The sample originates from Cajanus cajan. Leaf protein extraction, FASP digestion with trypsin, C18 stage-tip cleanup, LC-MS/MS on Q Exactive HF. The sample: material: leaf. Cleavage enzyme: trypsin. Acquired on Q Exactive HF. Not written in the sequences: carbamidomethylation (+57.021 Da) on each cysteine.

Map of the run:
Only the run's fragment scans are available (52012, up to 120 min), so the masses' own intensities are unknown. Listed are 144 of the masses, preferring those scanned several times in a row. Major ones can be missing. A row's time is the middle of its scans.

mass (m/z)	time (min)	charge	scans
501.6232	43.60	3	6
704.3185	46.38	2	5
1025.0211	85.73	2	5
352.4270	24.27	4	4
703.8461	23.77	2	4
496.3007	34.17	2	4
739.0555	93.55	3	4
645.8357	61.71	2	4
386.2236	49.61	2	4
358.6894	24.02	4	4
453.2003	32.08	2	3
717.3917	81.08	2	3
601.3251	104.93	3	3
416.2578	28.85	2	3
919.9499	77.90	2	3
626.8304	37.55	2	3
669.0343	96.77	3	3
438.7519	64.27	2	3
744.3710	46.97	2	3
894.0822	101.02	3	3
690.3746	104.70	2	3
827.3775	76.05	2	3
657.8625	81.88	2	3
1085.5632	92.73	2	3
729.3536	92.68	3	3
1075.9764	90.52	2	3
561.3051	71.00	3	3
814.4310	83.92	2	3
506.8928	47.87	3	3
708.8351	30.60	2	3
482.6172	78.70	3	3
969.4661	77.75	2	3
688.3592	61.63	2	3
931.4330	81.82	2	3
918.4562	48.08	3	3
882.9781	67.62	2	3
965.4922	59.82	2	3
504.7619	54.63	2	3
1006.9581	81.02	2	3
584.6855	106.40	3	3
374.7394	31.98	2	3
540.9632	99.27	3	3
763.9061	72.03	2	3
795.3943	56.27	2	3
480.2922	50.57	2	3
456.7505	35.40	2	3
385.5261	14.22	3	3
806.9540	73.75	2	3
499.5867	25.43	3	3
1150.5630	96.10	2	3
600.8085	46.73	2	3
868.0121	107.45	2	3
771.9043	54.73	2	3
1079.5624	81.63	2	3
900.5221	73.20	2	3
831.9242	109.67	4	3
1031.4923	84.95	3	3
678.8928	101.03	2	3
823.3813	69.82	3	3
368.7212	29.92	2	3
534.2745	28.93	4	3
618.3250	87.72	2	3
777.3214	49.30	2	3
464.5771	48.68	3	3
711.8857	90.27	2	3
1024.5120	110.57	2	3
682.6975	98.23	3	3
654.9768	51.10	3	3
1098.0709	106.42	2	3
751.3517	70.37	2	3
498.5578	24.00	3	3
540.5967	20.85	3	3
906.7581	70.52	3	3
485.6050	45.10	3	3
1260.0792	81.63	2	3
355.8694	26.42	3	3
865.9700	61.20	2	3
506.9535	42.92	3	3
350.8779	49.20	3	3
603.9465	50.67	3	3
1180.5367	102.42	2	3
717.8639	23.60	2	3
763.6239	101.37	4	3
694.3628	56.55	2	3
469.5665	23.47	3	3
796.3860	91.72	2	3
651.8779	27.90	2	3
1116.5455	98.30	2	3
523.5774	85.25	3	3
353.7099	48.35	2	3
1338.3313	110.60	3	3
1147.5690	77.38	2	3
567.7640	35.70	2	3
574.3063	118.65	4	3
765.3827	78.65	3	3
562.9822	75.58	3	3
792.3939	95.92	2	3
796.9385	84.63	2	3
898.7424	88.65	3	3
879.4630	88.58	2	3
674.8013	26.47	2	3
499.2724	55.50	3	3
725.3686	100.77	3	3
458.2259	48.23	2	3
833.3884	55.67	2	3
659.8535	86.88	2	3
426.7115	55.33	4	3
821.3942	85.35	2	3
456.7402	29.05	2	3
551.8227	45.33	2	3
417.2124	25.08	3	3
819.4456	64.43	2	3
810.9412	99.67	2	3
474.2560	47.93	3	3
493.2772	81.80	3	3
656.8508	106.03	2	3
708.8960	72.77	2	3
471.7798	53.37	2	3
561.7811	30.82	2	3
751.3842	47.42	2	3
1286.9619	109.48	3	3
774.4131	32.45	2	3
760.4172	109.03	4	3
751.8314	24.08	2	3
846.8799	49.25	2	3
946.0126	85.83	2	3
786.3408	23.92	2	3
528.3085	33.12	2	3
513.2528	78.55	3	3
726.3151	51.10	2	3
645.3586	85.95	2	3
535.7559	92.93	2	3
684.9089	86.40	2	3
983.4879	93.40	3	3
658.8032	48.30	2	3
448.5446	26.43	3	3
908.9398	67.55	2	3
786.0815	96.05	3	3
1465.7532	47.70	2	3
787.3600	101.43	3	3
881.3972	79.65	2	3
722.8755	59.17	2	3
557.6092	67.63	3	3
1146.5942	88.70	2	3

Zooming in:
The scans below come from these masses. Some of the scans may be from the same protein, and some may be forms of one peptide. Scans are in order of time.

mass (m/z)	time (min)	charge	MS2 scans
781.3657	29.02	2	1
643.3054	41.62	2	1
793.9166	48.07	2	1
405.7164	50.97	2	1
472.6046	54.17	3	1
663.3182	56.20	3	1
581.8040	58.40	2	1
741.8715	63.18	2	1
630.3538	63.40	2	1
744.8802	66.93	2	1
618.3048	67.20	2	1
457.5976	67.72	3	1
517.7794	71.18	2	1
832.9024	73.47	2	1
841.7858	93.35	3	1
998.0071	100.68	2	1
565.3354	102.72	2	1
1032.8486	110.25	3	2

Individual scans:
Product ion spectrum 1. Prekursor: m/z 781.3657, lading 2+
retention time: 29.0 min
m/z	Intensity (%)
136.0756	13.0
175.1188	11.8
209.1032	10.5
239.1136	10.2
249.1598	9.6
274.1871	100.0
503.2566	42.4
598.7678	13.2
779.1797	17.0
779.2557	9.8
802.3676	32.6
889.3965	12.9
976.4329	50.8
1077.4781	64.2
Peak assignments: 175.12 [y_1 +R] | 274.19 [y_2 +V] | 503.26 [y_5 +GGD] | 802.37 [y_8 +PSD] | 889.40 [y_9 +S] | 976.43 [y_10 +S] | 1077.48 [y_11 +T] | 598.77 [y_12-H2O 2+] | 249.16 [a_2] | 209.10 [internal-AH] | 239.11 [internal-HT] | 136.08 [immonium Y]
Call: YLAHTSSPSDGGDVR (very high, 99%)

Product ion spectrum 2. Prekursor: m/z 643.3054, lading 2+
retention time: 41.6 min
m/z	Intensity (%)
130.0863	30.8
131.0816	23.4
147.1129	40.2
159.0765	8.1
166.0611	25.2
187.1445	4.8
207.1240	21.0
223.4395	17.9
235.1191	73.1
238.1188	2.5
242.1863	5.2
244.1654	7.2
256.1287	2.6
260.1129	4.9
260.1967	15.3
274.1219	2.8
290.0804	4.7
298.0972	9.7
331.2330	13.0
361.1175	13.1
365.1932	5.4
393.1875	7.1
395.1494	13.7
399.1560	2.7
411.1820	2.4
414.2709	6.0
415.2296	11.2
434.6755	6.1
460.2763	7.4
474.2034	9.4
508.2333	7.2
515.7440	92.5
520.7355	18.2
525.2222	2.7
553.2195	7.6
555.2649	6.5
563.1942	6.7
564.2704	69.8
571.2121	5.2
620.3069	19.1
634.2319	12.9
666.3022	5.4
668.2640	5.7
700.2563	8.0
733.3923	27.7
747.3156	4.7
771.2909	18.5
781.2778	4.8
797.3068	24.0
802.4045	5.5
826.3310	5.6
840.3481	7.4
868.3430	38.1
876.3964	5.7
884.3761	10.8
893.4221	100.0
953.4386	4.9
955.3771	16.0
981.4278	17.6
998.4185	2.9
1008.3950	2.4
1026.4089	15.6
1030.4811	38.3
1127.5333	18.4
Peak assignments: 147.11 [y_1 +K] | 260.20 [y_2 +L] | 331.23 [y_3 +A] | 460.28 [y_4 +E] | 620.31 [y_5 +C] | 733.39 [y_6 +L] | 893.42 [y_7 +C] | 1030.48 [y_8 +H] | 515.74 [y_8 2+] | 1127.53 [y_9 +P] | 564.27 [y_9 2+] | 159.08 [b_2 +SA] | 256.13 [b_3 +P] | 393.19 [b_4 +H] | 553.22 [b_5 +C] | 666.30 [b_6 +L] | 826.33 [b_7 +C] | 955.38 [b_8 +E] | 1026.41 [b_9 +A] | 130.09 [y_1-NH3] | 242.19 [y_2-H2O] | 876.40 [y_7-NH3] | 555.26 [y_9-H2O 2+] | 238.12 [b_3-H2O] | 1008.40 [b_9-H2O] | 131.08 [a_2] | 365.19 [a_4] | 525.22 [a_5] | 998.42 [a_9] | 207.12 [internal-PH-CO] | 235.12 [internal-PH] | 274.12 [internal-CL] | 290.08 [internal-CE] | 298.10 [internal-HC] | 361.12 [internal-CEA] | 395.15 [internal-PHC] | 411.18 [internal-HCL] | 474.20 [internal-LCEA] | 508.23 [internal-PHCL] | 563.19 [internal-CLCE] | 571.21 [internal-HCLC] | 668.26 [internal-PHCLC] | 797.31 [internal-PHCLCE]
Call: SAPHCLCEALK (very high, 99%)

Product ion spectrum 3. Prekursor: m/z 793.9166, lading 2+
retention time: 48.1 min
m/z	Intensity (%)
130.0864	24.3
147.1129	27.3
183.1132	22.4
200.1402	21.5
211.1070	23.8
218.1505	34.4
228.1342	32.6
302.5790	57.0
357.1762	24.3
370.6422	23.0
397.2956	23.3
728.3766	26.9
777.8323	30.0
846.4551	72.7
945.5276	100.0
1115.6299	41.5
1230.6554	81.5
Peak assignments: 147.11 [y_1 +K] | 218.15 [y_2 +A] | 846.46 [y_7] | 945.53 [y_8 +V] | 1115.63 [y_10 +GI] | 228.13 [b_2 +LN] | 130.09 [y_1-NH3] | 728.38 [y_13-H2O 2+] | 211.11 [b_2-NH3] | 200.14 [a_2]
Call: LNDEGIVEKEEIAK (moderate, 80%) or LNEDGIVEKEEIAK (very low, 10%)
Two adjacent residues could be the other way round.

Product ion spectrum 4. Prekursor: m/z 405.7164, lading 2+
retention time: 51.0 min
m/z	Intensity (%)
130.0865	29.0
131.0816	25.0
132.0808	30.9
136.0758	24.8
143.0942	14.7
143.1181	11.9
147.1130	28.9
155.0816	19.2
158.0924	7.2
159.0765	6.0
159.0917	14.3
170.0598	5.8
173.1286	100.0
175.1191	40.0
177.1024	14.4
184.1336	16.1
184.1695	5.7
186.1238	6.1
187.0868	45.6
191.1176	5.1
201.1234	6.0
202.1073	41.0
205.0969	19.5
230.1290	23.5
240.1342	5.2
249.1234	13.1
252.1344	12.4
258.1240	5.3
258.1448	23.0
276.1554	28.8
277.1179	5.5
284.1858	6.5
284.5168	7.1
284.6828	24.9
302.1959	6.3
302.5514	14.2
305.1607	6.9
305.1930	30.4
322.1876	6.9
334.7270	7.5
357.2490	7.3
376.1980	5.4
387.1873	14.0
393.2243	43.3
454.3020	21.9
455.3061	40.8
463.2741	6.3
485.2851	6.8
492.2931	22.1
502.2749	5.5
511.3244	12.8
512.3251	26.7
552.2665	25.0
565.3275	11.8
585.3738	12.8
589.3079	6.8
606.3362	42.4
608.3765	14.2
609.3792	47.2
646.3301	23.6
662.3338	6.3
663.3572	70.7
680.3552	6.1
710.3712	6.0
Peak assignments: 175.12 [y_1 +R] | 322.19 [y_2 +F] | 393.22 [y_3 +A] | 492.29 [y_4 +V] | 606.34 [y_5 +N] | 663.36 [y_6 +G] | 205.10 [b_2 +FG] | 158.09 [y_1-NH3] | 305.16 [y_2-NH3] | 376.20 [y_3-NH3] | 589.31 [y_5-NH3] | 646.33 [y_6-NH3] | 187.09 [b_2-H2O] | 177.10 [a_2]
Call: FGNVAFR (very high, 99%)

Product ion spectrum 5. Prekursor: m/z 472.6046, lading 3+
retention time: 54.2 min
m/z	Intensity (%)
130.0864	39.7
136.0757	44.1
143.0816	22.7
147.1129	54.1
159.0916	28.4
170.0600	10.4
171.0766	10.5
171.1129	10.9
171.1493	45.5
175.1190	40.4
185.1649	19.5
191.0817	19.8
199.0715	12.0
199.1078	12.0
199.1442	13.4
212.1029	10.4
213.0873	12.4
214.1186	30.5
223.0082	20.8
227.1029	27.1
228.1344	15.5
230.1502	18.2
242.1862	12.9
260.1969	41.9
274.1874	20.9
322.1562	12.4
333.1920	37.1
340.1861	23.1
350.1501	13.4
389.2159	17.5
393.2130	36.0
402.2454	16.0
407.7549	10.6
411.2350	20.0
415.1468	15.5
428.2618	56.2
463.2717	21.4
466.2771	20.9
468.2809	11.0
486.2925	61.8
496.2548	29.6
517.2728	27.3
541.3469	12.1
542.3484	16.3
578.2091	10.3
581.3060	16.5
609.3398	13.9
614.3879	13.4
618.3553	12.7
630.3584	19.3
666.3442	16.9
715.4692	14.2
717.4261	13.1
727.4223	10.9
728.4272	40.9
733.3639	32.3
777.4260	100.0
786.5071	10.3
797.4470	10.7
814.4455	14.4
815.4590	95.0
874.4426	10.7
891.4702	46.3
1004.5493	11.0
Peak assignments: 175.12 [y_1 +R] | 466.28 [y_3 +YK] | 581.31 [y_4 +D] | 777.43 [y_6 +PV] | 389.22 [y_6 2+] | 891.47 [y_7 +N] | 1004.55 [y_8 +L] | 609.34 [y_11 2+ +AAA] | 199.14 [b_2 +VV] | 874.44 [y_7-NH3] | 171.15 [a_2] | 242.19 [a_3] | 214.12 [internal-AAA] | 136.08 [immonium Y]
Call: VVAAALNPVDYKR (low, 50%) or VVAAAINPVDYKR (low, 50%)
These differ only by I and L, which have the same mass.

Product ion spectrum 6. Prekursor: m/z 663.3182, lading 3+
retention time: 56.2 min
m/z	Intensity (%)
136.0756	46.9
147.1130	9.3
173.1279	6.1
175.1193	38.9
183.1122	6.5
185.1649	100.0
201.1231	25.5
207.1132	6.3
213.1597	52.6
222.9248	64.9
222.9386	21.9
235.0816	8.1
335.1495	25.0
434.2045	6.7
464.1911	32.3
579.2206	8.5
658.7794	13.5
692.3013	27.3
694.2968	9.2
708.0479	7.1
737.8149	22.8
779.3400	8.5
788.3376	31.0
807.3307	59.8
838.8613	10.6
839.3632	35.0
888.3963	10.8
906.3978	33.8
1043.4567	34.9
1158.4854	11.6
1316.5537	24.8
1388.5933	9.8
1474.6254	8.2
Peak assignments: -
Call: not identified

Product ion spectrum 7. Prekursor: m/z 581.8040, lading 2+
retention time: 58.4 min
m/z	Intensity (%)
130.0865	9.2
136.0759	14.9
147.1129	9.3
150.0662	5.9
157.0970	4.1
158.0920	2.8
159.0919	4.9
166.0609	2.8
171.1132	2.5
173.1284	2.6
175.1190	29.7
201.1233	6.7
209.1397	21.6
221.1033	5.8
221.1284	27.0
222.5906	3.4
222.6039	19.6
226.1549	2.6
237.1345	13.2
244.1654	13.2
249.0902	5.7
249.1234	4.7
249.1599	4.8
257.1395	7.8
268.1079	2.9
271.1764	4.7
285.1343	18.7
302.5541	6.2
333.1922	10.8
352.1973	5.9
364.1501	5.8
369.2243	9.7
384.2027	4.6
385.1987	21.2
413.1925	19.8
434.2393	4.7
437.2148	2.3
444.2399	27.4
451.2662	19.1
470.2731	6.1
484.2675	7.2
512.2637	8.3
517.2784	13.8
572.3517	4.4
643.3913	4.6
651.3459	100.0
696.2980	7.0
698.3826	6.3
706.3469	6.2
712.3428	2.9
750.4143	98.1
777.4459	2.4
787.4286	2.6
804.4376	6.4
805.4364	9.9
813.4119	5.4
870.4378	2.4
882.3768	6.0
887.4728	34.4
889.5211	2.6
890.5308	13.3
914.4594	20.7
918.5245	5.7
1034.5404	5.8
Peak assignments: 175.12 [y_1 +R] | 451.27 [y_3 +YI] | 651.35 [y_5 +AE] | 750.41 [y_6 +V] | 887.47 [y_7 +H] | 444.24 [y_7 2+] | 1034.54 [y_8 +F] | 413.19 [b_4] | 512.26 [b_5 +V] | 712.34 [b_7 +AE] | 158.09 [y_1-NH3] | 271.18 [y_2-NH3] | 434.24 [y_3-NH3] | 385.20 [a_4] | 484.27 [a_5] | 171.11 [internal-VA] | 209.14 [internal-HV-CO] | 237.13 [internal-HV] | 257.14 [internal-FH-CO] | 285.13 [internal-FH] | 364.15 [internal-AEY] | 384.20 [internal-FHV] | 437.21 [internal-HVAE] | 136.08 [immonium Y]
Call: GAFHVAEYIR (very high, 99%)

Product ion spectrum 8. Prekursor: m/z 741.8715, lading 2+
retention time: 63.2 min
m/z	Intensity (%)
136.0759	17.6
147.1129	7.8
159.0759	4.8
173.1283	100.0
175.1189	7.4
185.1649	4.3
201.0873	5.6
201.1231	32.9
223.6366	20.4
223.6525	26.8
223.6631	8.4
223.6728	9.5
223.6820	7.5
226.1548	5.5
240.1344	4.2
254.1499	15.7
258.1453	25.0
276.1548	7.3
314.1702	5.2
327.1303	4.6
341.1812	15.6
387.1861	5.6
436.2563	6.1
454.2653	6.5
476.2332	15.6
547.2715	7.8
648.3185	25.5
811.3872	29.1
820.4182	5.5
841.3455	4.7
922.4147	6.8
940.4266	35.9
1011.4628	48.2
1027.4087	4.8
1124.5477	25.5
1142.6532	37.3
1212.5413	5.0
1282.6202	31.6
Peak assignments: 147.11 [y_1 +K] | 276.15 [y_2 +E] | 476.23 [y_4 +AE] | 547.27 [y_5 +A] | 648.32 [y_6 +T] | 811.39 [y_7 +Y] | 940.43 [y_8 +E] | 1011.46 [y_9 +A] | 1124.55 [y_10 +L] | 1282.62 [y_12 +GT] | 201.12 [b_2 +SI] | 258.15 [b_3 +G] | 387.19 [y_3-H2O] | 922.41 [y_8-H2O] | 240.13 [b_3-H2O] | 341.18 [b_4-H2O] | 454.27 [b_5-H2O] | 173.13 [a_2] | 159.08 [internal-GT] | 201.09 [internal-AE] | 314.17 [internal-LAE] | 136.08 [immonium Y]
Call: SIGTLAEYTAAEEK (very high, 99%)

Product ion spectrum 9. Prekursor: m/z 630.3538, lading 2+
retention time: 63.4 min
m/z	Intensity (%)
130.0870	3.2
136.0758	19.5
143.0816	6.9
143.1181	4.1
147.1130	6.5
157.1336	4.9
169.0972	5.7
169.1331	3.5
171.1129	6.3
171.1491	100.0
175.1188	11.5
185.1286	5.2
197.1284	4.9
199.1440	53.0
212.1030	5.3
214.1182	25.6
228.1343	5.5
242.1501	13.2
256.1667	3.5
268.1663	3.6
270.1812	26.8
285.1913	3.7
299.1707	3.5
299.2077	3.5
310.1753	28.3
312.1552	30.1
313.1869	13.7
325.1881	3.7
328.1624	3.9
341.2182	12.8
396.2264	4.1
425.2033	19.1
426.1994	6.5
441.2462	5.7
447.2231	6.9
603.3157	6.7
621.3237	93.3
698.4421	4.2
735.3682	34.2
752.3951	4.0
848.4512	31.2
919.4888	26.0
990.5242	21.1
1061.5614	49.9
Peak assignments: 147.11 [y_1 +K] | 310.18 [y_2 +Y] | 425.20 [y_3 +D] | 621.32 [y_5 +PV] | 735.37 [y_6 +N] | 848.45 [y_7 +L] | 919.49 [y_8 +A] | 990.52 [y_9 +A] | 1061.56 [y_10 +A] | 199.14 [b_2 +VV] | 270.18 [b_3 +A] | 341.22 [b_4 +A] | 130.09 [y_1-NH3] | 603.32 [y_5-H2O] | 171.15 [a_2] | 143.08 [internal-AA] | 143.12 [internal-VA-CO] | 157.13 [internal-AL-CO] | 169.13 [internal-PV-CO] | 171.11 [internal-VA] | 185.13 [internal-AL] | 197.13 [internal-PV] | 212.10 [internal-NP] | 214.12 [internal-AAA] | 228.13 [internal-LN] | 242.15 [internal-VAA] | 256.17 [internal-AAL] | 299.17 [internal-ALN] | 312.16 [internal-PVD] | 313.19 [internal-VAAA] | 325.19 [internal-LNP] | 396.23 [internal-ALNP] | 426.20 [internal-NPVD] | 136.08 [immonium Y]
Call: VVAAALNPVDYK (low, 50%) or VVAAAINPVDYK (low, 50%)
These differ only by I and L, which have the same mass.

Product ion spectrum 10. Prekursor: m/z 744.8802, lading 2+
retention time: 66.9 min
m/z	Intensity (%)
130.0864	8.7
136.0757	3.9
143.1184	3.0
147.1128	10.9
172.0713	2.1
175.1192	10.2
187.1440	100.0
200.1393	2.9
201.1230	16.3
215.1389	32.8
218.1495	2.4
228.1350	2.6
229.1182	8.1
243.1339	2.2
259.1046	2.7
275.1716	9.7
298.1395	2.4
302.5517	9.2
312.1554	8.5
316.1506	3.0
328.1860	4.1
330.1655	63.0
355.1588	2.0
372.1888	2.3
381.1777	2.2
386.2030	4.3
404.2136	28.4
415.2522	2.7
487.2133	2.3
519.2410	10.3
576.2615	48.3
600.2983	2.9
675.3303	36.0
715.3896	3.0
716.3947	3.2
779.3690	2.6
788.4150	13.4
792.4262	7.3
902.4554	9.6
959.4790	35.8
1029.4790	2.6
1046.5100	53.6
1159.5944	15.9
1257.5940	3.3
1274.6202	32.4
Peak assignments: 147.11 [y_1 +K] | 218.15 [y_2 +A] | 275.17 [y_3 +G] | 404.21 [y_4 +E] | 519.24 [y_5 +D] | 576.26 [y_6 +G] | 675.33 [y_7 +V] | 788.42 [y_8 +L] | 902.46 [y_9 +N] | 959.48 [y_10 +G] | 1046.51 [y_11 +S] | 1159.59 [y_12 +L] | 1274.62 [y_13 +D] | 215.14 [b_2 +TL] | 330.17 [b_3 +D] | 130.09 [y_1-NH3] | 200.14 [y_2-H2O] | 201.12 [y_2-NH3] | 386.20 [y_4-H2O] | 1029.48 [y_11-NH3] | 1257.59 [y_13-NH3] | 312.16 [b_3-H2O] | 187.14 [a_2] | 172.07 [internal-GN] | 228.14 [internal-NL] | 229.12 [internal-LD] | 259.10 [internal-SGN] | 298.14 [internal-DLS-H2O] | 316.15 [internal-DLS] | 372.19 [internal-LSGN]
Call: TLDLSGNLVGDEGAK (very high, 99%)

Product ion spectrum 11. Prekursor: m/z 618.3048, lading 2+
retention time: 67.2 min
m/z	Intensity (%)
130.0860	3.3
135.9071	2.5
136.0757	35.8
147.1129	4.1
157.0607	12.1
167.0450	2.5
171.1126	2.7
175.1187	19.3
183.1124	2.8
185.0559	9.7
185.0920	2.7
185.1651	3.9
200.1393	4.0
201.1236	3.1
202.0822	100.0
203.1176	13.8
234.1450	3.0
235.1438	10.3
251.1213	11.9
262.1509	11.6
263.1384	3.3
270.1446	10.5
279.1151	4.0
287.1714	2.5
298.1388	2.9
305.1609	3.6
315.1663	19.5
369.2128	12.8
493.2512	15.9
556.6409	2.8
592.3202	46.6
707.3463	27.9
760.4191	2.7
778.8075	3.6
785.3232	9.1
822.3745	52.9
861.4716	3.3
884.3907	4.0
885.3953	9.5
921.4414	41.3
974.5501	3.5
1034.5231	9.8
Peak assignments: 175.12 [y_1 +R] | 493.25 [y_4 +GNF] | 592.32 [y_5 +V] | 707.35 [y_6 +D] | 822.37 [y_7 +D] | 921.44 [y_8 +V] | 1034.52 [y_9 +L] | 202.08 [b_2 +SN] | 315.17 [b_3 +L] | 305.16 [y_2-NH3] | 185.06 [b_2-NH3] | 298.14 [b_3-NH3] | 287.17 [a_3]
Call: SNLVDDVGNFR (very high, 99%)

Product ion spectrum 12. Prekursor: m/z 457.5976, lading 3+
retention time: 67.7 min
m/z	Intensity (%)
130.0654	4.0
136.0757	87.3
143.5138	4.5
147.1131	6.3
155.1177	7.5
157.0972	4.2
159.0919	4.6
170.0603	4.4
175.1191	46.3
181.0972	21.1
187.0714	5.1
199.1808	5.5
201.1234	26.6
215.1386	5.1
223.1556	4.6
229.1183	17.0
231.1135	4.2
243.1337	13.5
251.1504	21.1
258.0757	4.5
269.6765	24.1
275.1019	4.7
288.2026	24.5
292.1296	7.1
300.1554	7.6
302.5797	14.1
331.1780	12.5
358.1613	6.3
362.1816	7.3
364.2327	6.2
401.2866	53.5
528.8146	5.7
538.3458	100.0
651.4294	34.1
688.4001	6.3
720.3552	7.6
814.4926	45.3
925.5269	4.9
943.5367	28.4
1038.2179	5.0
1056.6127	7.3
Peak assignments: 175.12 [y_1 +R] | 288.20 [y_2 +L] | 401.29 [y_3 +L] | 538.35 [y_4 +H] | 269.68 [y_4 2+] | 651.43 [y_5 +I] | 814.49 [y_6 +Y] | 943.54 [y_7 +E] | 1056.61 [y_8 +L] | 528.81 [y_8 2+] | 720.36 [b_6] | 925.53 [y_7-H2O] | 187.07 [internal-AD] | 201.12 [internal-DL-CO] | 215.14 [internal-LE-CO] | 223.16 [internal-IH-CO] | 229.12 [internal-DL] | 243.13 [internal-LE] | 251.15 [internal-IH] | 300.16 [internal-ADL] | 358.16 [internal-DLE] | 364.23 [internal-IHL] | 136.08 [immonium Y]
Call: KADLEYIHLLR (very high, 99%)

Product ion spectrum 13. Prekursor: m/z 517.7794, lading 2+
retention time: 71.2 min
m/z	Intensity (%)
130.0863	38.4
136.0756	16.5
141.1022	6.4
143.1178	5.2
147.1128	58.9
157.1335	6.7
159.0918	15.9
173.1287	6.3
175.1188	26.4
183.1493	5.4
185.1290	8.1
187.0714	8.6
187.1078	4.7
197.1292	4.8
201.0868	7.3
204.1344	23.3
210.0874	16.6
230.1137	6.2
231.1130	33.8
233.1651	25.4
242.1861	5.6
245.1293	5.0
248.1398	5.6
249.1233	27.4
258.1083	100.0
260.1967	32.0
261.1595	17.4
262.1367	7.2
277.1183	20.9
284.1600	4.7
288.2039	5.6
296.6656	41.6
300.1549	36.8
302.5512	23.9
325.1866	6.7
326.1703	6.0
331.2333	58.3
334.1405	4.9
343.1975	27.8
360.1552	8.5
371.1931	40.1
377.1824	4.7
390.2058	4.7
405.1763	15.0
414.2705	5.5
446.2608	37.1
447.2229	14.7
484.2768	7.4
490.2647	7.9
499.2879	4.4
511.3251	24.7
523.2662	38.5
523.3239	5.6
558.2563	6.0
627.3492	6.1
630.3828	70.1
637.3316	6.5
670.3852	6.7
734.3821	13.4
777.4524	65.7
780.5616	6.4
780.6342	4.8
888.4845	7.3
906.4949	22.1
Peak assignments: 147.11 [y_1 +K] | 260.20 [y_2 +L] | 331.23 [y_3 +A] | 446.26 [y_4 +D] | 630.38 [y_6 +IA] | 777.45 [y_7 +F] | 906.49 [y_8 +E] | 258.11 [b_3 +GAE] | 405.18 [b_4 +F] | 130.09 [y_1-NH3] | 242.19 [y_2-H2O] | 499.29 [y_5-H2O] | 888.48 [y_8-H2O] | 230.11 [a_3] | 377.18 [a_4] | 157.13 [internal-IA-CO] | 185.13 [internal-IA] | 187.07 [internal-AD] | 201.09 [internal-AE] | 233.17 [internal-FI-CO] | 249.12 [internal-EF-CO] | 261.16 [internal-FI] | 277.12 [internal-EF] | 300.15 [internal-IAD] | 371.19 [internal-IADA] | 447.22 [internal-FIAD]
Call: GAEFIADALK (very high, 99%)

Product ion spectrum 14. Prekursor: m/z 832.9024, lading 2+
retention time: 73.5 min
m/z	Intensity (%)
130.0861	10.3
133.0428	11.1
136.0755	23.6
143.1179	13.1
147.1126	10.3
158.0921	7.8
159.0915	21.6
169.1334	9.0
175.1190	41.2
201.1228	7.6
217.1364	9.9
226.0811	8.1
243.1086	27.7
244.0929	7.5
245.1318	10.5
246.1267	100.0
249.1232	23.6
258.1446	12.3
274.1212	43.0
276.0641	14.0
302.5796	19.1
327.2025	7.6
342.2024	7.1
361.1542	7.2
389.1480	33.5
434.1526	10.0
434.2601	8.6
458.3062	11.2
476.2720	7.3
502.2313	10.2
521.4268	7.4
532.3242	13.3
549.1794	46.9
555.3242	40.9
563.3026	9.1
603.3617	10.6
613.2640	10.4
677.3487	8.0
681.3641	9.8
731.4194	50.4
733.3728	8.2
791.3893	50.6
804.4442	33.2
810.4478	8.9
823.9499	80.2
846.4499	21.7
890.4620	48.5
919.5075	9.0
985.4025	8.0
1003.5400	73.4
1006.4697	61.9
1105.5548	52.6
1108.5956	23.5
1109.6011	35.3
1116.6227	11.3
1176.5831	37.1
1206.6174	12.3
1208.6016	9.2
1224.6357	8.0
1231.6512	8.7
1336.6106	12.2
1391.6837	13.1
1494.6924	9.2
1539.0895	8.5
Peak assignments: 147.11 [y_1 +K] | 476.27 [y_4 +SIE] | 563.30 [y_5 +S] | 677.35 [y_6 +N] | 791.39 [y_7 +N] | 890.46 [y_8 +V] | 1003.54 [y_9 +L] | 1116.62 [y_10 +I] | 1231.65 [y_11 +D] | 1391.68 [y_12 +C] | 274.12 [b_2 +CL] | 434.15 [b_3 +C] | 549.18 [b_4 +D] | 130.09 [y_1-NH3] | 258.14 [y_2-H2O] | 133.04 [a_1] | 246.13 [a_2] | 327.20 [internal-LVN] | 342.20 [internal-DIL] | 389.15 [internal-LCD] | 502.23 [internal-LCDI]
Call: CLCDILVNNSSIEK (very high, 99%)

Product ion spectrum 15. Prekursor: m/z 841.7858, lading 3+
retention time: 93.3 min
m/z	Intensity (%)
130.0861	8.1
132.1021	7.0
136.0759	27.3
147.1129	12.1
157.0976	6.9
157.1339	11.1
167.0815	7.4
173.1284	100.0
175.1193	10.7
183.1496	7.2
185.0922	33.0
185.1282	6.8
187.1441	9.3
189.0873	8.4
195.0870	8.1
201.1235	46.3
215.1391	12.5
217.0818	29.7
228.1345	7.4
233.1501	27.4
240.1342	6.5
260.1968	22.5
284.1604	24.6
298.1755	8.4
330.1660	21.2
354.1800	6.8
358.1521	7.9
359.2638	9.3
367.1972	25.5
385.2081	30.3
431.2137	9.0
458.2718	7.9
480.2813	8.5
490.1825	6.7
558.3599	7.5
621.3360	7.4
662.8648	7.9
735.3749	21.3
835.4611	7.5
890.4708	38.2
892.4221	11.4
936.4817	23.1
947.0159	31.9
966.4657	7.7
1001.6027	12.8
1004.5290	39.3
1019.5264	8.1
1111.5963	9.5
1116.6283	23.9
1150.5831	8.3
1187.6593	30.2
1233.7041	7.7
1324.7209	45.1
Peak assignments: 147.11 [y_1 +K] | 260.20 [y_2 +L] | 359.26 [y_3 +V] | 558.36 [y_5 +AQ] | 1001.60 [y_10] | 1116.63 [y_11 +D] | 1187.66 [y_12 +A] | 1324.72 [y_13 +H] | 662.86 [y_13 2+] | 890.47 [y_18 2+] | 947.02 [y_19 2+ +L] | 1004.53 [y_20 2+ +D] | 1111.60 [y_22 2+ +TL] | 201.12 [b_2 +SI] | 130.09 [y_1-NH3] | 284.16 [b_3-H2O] | 385.21 [b_4-H2O] | 173.13 [a_2] | 157.10 [internal-GV] | 157.13 [internal-IA-CO] | 185.13 [internal-IA] | 187.14 [internal-IT-CO] | 215.14 [internal-IT] | 228.13 [internal-NI] | 330.17 [internal-TLD] | 431.21 [internal-TTLD]
Call: SITTLDLGGNNIHADGVSSIAQVLK (very high, 99%)

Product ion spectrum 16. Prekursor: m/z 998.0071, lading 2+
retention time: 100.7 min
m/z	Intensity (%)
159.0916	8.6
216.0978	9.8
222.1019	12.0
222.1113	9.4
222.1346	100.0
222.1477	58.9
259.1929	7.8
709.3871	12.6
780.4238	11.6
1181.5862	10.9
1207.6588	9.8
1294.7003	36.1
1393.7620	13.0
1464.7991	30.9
Peak assignments: 709.39 [y_6] | 780.42 [y_7 +A] | 1207.66 [y_11] | 1294.70 [y_12 +S] | 1393.76 [y_13 +V] | 1464.80 [y_14 +A]
Call: SNDDVAVSSLNIASNFLTK (high, 90%)

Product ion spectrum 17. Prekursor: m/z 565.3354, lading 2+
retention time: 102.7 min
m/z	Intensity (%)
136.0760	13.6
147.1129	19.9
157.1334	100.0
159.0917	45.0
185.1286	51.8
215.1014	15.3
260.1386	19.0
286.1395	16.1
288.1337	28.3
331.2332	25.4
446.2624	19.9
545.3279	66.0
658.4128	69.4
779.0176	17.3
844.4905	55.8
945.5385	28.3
Peak assignments: 147.11 [y_1 +K] | 331.23 [y_3 +AL] | 446.26 [y_4 +D] | 545.33 [y_5 +V] | 658.41 [y_6 +L] | 844.49 [y_7 +W] | 945.54 [y_8 +T] | 185.13 [b_2 +AL] | 157.13 [a_2] | 215.10 [internal-VD] | 260.14 [internal-TW-CO] | 286.14 [internal-VDA] | 288.13 [internal-TW] | 159.09 [immonium W]
Call: ALTWLVDALK (very high, 99%)

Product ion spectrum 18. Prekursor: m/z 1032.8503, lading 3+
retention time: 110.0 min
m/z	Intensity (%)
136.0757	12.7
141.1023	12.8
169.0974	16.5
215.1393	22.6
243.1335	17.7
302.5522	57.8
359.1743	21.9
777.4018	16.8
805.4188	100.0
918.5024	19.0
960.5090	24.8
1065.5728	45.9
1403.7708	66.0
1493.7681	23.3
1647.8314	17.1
Peak assignments: 805.42 [y_7] | 918.50 [y_8 +L] | 1065.57 [y_9 +F] | 1403.77 [y_12 +PLQ] | 1647.83 [y_14 +ED] | 169.10 [b_2 +AP] | 141.10 [a_2] | 215.14 [internal-LE-CO] | 243.13 [internal-LE] | 136.08 [immonium Y]
Call: APSNSASSAYLEAAKEDPLQFLPSGFLER isolated at M+1 (low, 60%)

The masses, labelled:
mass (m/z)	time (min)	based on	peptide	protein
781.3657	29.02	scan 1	YLAHTSSPSDGGDVR	Phospholipase DDHD2 (A0A151TP46)
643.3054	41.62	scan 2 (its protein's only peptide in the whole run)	SAPHCLCEALK	Non-specific lipid-transfer protein-like protein At5g64080 family (A0A151T0G9) (rests on one peptide)
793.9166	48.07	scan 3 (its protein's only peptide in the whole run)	LNDEGIVEKEEIAK (uncertain)	Glycosyltransferase (A0A151S4H1), if the peptide is right (rests on one peptide)
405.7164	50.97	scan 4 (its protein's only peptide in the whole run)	FGNVAFR	Serine/threonine-protein phosphatase 2A activator (A0A151TNX3) (rests on one peptide)
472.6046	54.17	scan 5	VVAAALNPVDYKR (I or L uncertain)	Enoyl reductase (ER) domain-containing protein (A0A151R9U3)
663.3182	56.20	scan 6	not assigned	-
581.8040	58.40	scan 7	GAFHVAEYIR	Protein NLRC3 (A0A151TGR1)
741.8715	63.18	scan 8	SIGTLAEYTAAEEK	Enoyl reductase (ER) domain-containing protein (A0A151R9U3)
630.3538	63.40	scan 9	VVAAALNPVDYK (I or L uncertain)	Enoyl reductase (ER) domain-containing protein (A0A151R9U3)
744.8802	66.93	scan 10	TLDLSGNLVGDEGAK	Protein NLRC3 (A0A151TGR1)
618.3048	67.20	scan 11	SNLVDDVGNFR	Phospholipase DDHD2 (A0A151TP46)
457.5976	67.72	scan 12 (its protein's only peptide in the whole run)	KADLEYIHLLR	Acyl-[acyl-carrier-protein] hydrolase (A0A151QUF4) (rests on one peptide)
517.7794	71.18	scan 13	GAEFIADALK	Protein NLRC3 (A0A151TGR1)
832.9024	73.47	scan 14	CLCDILVNNSSIEK	Protein NLRC3 (A0A151TGR1)
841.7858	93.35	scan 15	SITTLDLGGNNIHADGVSSIAQVLK	Protein NLRC3 (A0A151TGR1)
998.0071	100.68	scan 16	SNDDVAVSSLNIASNFLTK	Protein NLRC3 (A0A151TGR1)
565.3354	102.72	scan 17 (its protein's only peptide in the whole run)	ALTWLVDALK	Putative septum site-determining protein MinD (A0A151U7J1) (rests on one peptide)
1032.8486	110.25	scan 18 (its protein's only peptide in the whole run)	APSNSASSAYLEAAKEDPLQFLPSGFLER isolated at M+1 (uncertain)	Glycosyltransferase (A0A151S4H1), if the peptide is right (rests on one peptide)

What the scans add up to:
- Scans 1 and 11: 2 peptides of Phospholipase DDHD2 (KK1_022431, A0A151TP46). These scans cover residues 38-52 and 323-333 of its 850 residues.
- Scans 5, 8 and 9: 3 peptides of Enoyl reductase (ER) domain-containing protein (KK1_039443, A0A151R9U3). These scans cover residues 46-58 and 112-125 of its 320 residues.
- Scans 7, 10, 13, 14, 15 and 16: 6 peptides of Protein NLRC3 (KK1_012516, A0A151TGR1). These scans cover residues 54-82, 207-216, 248-272, 319-328 and 386-404 of its 429 residues.